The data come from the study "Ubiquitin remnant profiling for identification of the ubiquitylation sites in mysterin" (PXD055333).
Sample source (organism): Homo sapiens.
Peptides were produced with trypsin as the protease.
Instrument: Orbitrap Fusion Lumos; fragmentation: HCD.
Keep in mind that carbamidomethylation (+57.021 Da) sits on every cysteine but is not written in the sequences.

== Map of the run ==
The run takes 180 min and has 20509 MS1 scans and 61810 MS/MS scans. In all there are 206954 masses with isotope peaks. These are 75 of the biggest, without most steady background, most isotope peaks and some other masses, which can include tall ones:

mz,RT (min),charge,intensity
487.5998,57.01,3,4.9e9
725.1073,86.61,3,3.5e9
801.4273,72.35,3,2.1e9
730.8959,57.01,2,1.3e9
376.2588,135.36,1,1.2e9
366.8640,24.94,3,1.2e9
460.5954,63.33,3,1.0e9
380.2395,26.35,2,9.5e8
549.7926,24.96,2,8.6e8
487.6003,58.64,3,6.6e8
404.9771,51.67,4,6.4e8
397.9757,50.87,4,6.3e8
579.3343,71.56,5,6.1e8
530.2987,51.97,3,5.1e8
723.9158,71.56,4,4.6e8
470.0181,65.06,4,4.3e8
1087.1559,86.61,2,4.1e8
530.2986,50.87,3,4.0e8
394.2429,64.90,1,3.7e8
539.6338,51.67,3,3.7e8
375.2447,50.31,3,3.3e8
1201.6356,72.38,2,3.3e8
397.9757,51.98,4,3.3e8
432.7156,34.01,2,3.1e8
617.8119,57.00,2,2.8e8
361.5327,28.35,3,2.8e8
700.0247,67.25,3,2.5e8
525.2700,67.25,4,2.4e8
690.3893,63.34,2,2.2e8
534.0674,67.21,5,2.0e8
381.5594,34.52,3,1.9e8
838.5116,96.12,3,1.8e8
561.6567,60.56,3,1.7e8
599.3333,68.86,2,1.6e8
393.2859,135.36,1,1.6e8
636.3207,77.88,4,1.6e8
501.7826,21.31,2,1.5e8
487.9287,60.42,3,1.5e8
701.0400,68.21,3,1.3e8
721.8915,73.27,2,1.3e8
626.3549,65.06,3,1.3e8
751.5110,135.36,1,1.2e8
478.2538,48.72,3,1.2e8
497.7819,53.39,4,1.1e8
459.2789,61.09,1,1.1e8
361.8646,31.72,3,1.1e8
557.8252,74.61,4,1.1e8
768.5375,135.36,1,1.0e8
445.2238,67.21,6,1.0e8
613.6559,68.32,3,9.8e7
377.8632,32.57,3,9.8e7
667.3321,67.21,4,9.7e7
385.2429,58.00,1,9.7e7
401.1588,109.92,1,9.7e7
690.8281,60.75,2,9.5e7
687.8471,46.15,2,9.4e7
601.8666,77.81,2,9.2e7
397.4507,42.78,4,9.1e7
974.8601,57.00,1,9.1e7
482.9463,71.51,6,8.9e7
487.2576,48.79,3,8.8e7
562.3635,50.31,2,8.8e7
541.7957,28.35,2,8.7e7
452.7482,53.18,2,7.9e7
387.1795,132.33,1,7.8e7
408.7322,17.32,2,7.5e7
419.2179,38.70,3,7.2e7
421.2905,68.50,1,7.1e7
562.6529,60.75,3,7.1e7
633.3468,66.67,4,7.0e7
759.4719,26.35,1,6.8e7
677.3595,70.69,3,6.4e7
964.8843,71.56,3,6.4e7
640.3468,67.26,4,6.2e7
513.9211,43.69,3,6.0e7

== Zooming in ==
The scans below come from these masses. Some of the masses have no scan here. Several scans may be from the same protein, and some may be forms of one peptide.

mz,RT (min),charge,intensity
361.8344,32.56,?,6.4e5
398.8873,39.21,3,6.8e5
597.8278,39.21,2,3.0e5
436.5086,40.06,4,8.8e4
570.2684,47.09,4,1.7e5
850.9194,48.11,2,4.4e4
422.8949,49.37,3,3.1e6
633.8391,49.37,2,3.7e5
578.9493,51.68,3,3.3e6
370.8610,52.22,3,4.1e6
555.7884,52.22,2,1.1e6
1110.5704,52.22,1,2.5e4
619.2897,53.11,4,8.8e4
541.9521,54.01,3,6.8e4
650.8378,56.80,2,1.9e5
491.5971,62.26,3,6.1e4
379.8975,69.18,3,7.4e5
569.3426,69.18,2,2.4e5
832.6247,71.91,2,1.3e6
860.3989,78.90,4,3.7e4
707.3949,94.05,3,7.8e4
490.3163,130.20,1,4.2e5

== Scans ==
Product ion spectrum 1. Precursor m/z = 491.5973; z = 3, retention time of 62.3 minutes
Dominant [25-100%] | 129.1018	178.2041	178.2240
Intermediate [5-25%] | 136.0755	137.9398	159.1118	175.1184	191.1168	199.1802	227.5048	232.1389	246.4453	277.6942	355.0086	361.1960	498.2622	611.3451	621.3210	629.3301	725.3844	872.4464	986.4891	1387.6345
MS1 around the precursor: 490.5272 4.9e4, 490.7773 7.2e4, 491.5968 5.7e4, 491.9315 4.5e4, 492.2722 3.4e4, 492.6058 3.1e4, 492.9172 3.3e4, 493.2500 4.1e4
Peak assignments: 175.1184 is y1 | 361.1960 is y2 | 498.2622 is y3 | 611.3451 is y4 | 725.3844 is y5 | 872.4464 is y6 | 986.4891 is y7 | 629.3301 is y10 2+
Suggested sequence: KSTGLNFNLHWR (prob. 99%)
From: Histone PARylation factor 1 (HPF1, Q9NWY4)

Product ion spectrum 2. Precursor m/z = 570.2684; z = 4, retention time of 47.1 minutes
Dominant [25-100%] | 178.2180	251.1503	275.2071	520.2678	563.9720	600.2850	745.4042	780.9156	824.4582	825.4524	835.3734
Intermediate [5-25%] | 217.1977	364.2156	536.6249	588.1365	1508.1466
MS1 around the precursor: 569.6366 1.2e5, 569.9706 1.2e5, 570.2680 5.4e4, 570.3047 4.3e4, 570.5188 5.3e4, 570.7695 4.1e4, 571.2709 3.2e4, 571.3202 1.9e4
Peak assignments: 835.3734 is y6 | 251.1503 is b2 | 520.2678 is b9 2+ | 600.2850 is b10 2+
Suggested sequence: IHTGDRPYVCPFDGCNK[+114.0429]K (prob. 55%)
From: Transcriptional repressor protein YY1 (YY1, P25490), if the peptide is right

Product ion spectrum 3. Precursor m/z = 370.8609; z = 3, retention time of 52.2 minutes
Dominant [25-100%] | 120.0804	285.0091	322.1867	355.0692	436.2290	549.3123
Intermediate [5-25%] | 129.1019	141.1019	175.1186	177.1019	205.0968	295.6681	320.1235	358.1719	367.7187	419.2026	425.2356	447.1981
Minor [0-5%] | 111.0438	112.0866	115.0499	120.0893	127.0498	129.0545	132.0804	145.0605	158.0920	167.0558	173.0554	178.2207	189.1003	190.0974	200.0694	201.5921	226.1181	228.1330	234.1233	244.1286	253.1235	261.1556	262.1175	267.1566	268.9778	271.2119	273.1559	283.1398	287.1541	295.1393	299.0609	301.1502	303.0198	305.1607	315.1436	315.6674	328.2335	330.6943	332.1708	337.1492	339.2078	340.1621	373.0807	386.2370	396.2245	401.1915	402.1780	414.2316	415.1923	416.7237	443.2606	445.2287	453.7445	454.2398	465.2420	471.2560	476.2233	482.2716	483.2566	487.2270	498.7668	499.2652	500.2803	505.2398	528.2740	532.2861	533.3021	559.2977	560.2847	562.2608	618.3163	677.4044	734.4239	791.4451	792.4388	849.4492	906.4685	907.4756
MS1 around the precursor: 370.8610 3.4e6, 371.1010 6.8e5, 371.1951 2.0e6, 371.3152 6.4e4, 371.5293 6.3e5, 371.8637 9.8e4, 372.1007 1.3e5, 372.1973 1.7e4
Peak assignments: 175.1186 is y1 | 322.1867 is y2 | 436.2290 is y3 | 549.3123 is y4 | 791.4451 is y5 | 396.2245 is y5 2+ | 906.4685 is y6 | 453.7445 is y6 2+ | 205.0968 is b2 | 320.1235 is b3 | 562.2608 is b4 | 158.0920 is y1-NH3 | 305.1607 is y2-NH3 | 419.2026 is y3-NH3 | 532.2861 is y4-NH3 | 445.2287 is y6-NH3 2+ | 177.1019 is a2 | 145.0605 is internal GD-CO | 173.0554 is internal GD | 228.1330 is internal LN | 234.1233 is internal NF-CO | 262.1175 is internal NF | 358.1719 is internal DK[+114.0429] | 415.1923 is internal GDK[+114.0429] | 471.2560 is internal DK[+114.0429]L | 528.2740 is internal GDK[+114.0429]L | 112.0866 is immonium R-NH3 | 120.0804 is immonium F | 907.4756 is y6 13C
Suggested sequence: FGDK[+114.0429]LNFR (prob. 99%)
From: Phorbol-12-myristate-13-acetate-induced protein 1 (PMAIP1, Q13794)

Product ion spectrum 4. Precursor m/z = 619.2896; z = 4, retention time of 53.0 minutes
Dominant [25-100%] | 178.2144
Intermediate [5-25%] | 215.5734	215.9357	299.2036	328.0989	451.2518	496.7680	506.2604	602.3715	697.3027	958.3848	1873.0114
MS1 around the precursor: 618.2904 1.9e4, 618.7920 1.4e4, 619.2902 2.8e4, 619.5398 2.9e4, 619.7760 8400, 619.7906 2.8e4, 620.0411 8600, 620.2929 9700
Peak assignments: 697.3027 is y6 | 958.3848 is y8 | 506.2604 is b12 3+
Suggested sequence: HQLVHTGEK[+114.0429]PFQCTFEGCGK (prob. 60%)
From: Transcriptional repressor protein YY1 (YY1, P25490) (or a close relative), if the peptide is right

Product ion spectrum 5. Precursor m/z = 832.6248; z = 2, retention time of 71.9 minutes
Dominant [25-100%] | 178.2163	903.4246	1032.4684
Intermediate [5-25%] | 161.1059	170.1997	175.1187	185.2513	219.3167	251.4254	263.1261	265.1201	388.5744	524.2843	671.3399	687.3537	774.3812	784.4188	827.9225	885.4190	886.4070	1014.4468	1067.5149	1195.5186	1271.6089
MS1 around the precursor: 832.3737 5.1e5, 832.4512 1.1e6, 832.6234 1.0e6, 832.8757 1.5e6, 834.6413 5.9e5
Peak assignments: none made
Suggested sequence: unassigned

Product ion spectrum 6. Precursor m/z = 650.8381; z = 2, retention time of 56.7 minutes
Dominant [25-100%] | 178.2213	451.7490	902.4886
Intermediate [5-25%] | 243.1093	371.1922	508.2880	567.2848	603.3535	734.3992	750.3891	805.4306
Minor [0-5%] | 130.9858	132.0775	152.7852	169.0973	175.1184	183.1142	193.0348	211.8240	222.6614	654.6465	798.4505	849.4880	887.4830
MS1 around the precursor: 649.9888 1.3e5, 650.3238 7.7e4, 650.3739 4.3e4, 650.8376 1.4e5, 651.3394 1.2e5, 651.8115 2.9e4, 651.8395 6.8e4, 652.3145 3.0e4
Peak assignments: 175.1184 is y1 | 603.3535 is y4 | 734.3992 is y5 | 805.4306 is y6 | 902.4886 is y7 | 451.7490 is y7 2+ | 508.2880 is y8 2+ | 567.2848 is b6 | 169.0973 is internal PA
Suggested sequence: [-17.0265]-QSSLPAMSK[+114.0429]VR (prob. 99%)
From: Protein wntless homolog (WLS, Q5T9L3)

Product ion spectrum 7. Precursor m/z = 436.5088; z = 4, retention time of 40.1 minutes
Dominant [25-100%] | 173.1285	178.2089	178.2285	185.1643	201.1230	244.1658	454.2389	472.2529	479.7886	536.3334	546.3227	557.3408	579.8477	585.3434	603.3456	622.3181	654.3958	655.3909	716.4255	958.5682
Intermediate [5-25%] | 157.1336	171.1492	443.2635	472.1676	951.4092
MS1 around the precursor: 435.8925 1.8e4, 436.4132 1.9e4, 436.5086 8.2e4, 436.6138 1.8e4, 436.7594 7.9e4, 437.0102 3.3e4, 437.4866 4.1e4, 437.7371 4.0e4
Peak assignments: 244.1658 is y2 | 546.3227 is y5 | 603.3456 is y6 | 716.4255 is y7 | 958.5682 is y8 | 479.7886 is y8 2+ | 536.3334 is y9 2+ | 579.8477 is y10 2+ | 472.2529 is b4 | 585.3434 is b5 | 454.2389 is b4-H2O | 557.3408 is a5 | 173.1285 is internal IS-CO | 201.1230 is internal IS | 443.2635 is internal SIK[+114.0429]
Suggested sequence: K[+114.0429]ASAISIK[+114.0429]LGSSKPK (prob. 80%)
From: PEST proteolytic signal-containing nuclear protein (PCNP, Q8WW12), if the peptide is right

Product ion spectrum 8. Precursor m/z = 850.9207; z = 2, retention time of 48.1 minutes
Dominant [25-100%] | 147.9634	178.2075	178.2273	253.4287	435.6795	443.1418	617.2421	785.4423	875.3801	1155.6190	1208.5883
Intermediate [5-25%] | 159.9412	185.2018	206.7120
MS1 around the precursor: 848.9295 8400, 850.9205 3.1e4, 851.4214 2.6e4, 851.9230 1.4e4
Peak assignments: 785.4423 is y6 | 1155.6190 is y10 | 617.2421 is b6
Suggested sequence: SAEEEAADLPTK[+114.0429]PTK (prob. 40%) or SAEEEAADLPTKPTK[+114.0429] (prob. 20%)
These differ only in where the modification sits.
From: PEST proteolytic signal-containing nuclear protein (PCNP, Q8WW12), if the peptide is right

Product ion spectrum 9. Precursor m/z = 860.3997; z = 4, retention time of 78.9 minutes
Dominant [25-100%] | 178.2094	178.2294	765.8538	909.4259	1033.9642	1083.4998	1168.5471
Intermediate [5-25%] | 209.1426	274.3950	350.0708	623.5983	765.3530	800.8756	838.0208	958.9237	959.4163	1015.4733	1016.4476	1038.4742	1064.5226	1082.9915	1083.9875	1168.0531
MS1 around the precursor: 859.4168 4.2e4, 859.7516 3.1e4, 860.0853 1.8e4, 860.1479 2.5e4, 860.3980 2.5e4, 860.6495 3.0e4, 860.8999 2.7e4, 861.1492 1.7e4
Peak assignments: 765.3530 is y12 2+ | 958.9237 is y16 2+ | 1015.4733 is y17 2+ | 909.4259 is b8 | 1038.4742 is b9 | 765.8538 is y12 2+ 13C
Suggested sequence: DIDHETVVEEQIIGENSPPDYSEYMTGK[+114.0429]K via the M+1 peak (prob. 50%) or DIDHETVVEEQIIGENSPPDYSEYMTGKK[+114.0429] via the M+1 peak (prob. 10%)
These differ only in where the modification sits.
From: Transcriptional repressor protein YY1 (YY1, P25490), if the peptide is right

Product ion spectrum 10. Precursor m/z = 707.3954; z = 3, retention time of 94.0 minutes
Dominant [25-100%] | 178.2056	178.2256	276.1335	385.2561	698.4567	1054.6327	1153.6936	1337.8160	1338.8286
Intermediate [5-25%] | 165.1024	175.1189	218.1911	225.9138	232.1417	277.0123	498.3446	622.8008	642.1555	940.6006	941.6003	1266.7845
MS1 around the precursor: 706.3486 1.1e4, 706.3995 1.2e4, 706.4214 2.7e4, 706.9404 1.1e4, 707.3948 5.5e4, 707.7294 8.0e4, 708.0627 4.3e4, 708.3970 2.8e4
Peak assignments: 175.1189 is y1 | 385.2561 is y3 | 498.3446 is y4 | 698.4567 is y6 | 940.6006 is y7 | 1054.6327 is y8 | 1153.6936 is y9 | 1266.7845 is y10 | 1337.8160 is y11 | 276.1335 is b2 | 941.6003 is y7 13C | 1338.8286 is y11 13C
Suggested sequence: FQNYMVALVNK[+114.0429]SLLPLR (prob. 99%)
From: Autophagy-related protein 9A (ATG9A, Q7Z3C6)

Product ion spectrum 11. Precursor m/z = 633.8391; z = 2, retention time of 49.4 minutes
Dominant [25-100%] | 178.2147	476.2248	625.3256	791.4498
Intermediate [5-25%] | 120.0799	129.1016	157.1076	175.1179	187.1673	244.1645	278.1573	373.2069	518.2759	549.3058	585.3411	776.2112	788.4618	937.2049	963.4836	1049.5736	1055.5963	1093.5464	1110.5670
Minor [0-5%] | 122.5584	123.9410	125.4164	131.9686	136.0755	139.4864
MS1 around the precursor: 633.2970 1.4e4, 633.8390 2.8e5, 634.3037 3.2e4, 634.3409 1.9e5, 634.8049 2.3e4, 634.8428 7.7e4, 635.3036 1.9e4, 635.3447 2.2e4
Against scan 3, the neutral mass is about 156.10 Da heavier. Recurring here: that scan's y1, y4 and y5. Moved by the same mass: that scan's b3 to 476.2248 (b4 here).
Peak assignments: 175.1179 is y1 | 549.3058 is y4 | 791.4498 is y5 | 963.4836 is y7 | 1110.5670 is y8 | 476.2248 is b4 | 157.1076 is y1-H2O | 1093.5464 is y8-NH3 | 625.3256 is precursor-NH3 2+ | 120.0799 is immonium F
Suggested sequence: RFGDK[+114.0429]LNFR (prob. 99%)
From: Phorbol-12-myristate-13-acetate-induced protein 1 (PMAIP1, Q13794)

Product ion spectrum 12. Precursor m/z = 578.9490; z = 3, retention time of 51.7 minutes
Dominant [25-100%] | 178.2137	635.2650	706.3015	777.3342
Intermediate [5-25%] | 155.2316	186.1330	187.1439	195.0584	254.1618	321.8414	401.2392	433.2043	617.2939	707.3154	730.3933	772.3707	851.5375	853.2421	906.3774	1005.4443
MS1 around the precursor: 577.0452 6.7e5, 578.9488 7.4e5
Peak assignments: 433.2043 is y3 | 635.2650 is y5 | 706.3015 is y6 | 777.3342 is y7 | 906.3774 is y8 | 1005.4443 is y9 | 730.3933 is b5
Suggested sequence: ICK[+114.0429]TIVEAASDEER (prob. 90%)
From: Histone PARylation factor 1 (HPF1, Q9NWY4)

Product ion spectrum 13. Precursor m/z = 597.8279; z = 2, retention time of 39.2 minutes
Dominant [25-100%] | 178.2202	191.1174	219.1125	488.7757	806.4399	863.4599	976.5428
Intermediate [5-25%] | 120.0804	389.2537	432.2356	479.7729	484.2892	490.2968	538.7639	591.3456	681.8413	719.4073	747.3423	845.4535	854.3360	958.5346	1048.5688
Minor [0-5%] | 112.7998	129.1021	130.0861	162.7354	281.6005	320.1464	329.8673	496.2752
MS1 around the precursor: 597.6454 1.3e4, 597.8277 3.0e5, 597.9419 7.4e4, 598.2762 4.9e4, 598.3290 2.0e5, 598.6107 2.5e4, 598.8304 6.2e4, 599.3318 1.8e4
Peak assignments: 389.2537 is y2 | 490.2968 is y3 | 591.3456 is y4 | 719.4073 is y5 | 806.4399 is y6 | 863.4599 is y7 | 432.2356 is y7 2+ | 976.5428 is y8 | 488.7757 is y8 2+ | 219.1125 is b2 | 129.1021 is y1-H2O | 130.0861 is y1-NH3 | 845.4535 is y7-H2O | 958.5346 is y8-H2O | 479.7729 is y8-H2O 2+ | 191.1174 is a2 | 120.0804 is immonium F
Suggested sequence: FAIGSQTTK[+114.0429]K (prob. 85%) or FAIGSQTTKK[+114.0429] (prob. 10%)
These differ only in where the modification sits.
From: PEST proteolytic signal-containing nuclear protein (PCNP, Q8WW12)

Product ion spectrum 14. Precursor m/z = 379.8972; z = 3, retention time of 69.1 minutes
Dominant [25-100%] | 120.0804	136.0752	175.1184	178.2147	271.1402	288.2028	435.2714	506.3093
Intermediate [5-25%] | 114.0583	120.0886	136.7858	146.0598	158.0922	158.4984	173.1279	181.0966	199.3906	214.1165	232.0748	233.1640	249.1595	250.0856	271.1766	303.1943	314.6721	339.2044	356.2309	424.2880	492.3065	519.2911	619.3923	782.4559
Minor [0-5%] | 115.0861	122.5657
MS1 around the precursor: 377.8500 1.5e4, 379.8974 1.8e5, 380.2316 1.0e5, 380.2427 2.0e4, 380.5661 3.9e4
Peak assignments: 175.1184 is y1 | 288.2028 is y2 | 435.2714 is y3 | 506.3093 is y4 | 619.3923 is y5 | 782.4559 is y6 | 356.2309 is b2 | 519.2911 is b3 | 158.0922 is y1-NH3 | 271.1766 is y2-NH3 | 339.2044 is b2-NH3 | 120.0804 is immonium F | 136.0752 is immonium Y
Suggested sequence: LK[+114.0429]YLAFLR (prob. 99%)
From: Large ribosomal subunit protein uL13 (RPL13A, P40429)

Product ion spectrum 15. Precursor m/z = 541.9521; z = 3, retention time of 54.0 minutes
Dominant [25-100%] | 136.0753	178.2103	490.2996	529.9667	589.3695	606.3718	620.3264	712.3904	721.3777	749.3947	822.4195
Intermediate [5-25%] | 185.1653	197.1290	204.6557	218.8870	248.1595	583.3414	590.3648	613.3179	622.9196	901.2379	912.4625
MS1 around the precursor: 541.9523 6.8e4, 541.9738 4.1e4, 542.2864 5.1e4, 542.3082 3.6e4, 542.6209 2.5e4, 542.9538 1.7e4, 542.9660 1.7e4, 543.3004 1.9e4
Peak assignments: 248.1595 is y2 | 490.2996 is y3 | 589.3695 is y4 | 749.3947 is y5 | 912.4625 is y6 | 613.3179 is y9 2+ | 197.1290 is b2 | 583.3414 is b6 | 712.3904 is b7 | 136.0753 is immonium Y
Suggested sequence: VPTTLAEYCVK[+114.0429]TK (prob. 98%)
From: Ubiquitin-conjugating enzyme E2 R1 (CDC34, P49427)

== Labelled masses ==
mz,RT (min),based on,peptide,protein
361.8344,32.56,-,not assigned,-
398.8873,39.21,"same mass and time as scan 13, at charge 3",FAIGSQTTK[+114.0429]K (site uncertain),PCNP
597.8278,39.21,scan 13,FAIGSQTTK[+114.0429]K (site uncertain),PCNP
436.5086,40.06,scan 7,K[+114.0429]ASAISIK[+114.0429]LGSSKPK (uncertain),"PCNP, if the peptide is right"
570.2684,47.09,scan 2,IHTGDRPYVCPFDGCNK[+114.0429]K (uncertain),"YY1, if the peptide is right"
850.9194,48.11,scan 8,SAEEEAADLPTK[+114.0429]PTK (only a guess),"PCNP, if the peptide is right"
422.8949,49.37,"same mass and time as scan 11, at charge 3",RFGDK[+114.0429]LNFR,PMAIP1
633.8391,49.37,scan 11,RFGDK[+114.0429]LNFR,PMAIP1
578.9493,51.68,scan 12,ICK[+114.0429]TIVEAASDEER,HPF1
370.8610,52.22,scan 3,FGDK[+114.0429]LNFR,PMAIP1
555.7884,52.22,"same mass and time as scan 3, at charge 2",FGDK[+114.0429]LNFR,PMAIP1
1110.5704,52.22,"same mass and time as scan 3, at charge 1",FGDK[+114.0429]LNFR,PMAIP1
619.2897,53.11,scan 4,HQLVHTGEK[+114.0429]PFQCTFEGCGK (uncertain),"YY1 (or a close relative), if the peptide is right"
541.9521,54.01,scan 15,VPTTLAEYCVK[+114.0429]TK,CDC34
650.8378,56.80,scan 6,[-17.0265]-QSSLPAMSK[+114.0429]VR,WLS
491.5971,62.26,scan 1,KSTGLNFNLHWR,HPF1
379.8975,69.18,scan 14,LK[+114.0429]YLAFLR,RPL13A
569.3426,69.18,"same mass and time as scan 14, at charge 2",LK[+114.0429]YLAFLR,RPL13A
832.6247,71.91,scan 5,not assigned,-
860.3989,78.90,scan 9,DIDHETVVEEQIIGENSPPDYSEYMTGK[+114.0429]K via the M+1 peak (only a guess),"YY1, if the peptide is right"
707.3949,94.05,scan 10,FQNYMVALVNK[+114.0429]SLLPLR,ATG9A
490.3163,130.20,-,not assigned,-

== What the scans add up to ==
- Scans 1 and 12: 2 peptides of Histone PARylation factor 1 (HPF1, Q9NWY4). These scans cover residues 96-107 and 251-264 of its 346 residues.
- Scans 3 and 11: 2 peptides of Phorbol-12-myristate-13-acetate-induced protein 1 (PMAIP1, Q13794). These scans cover residues 31-39 of its 54 residues.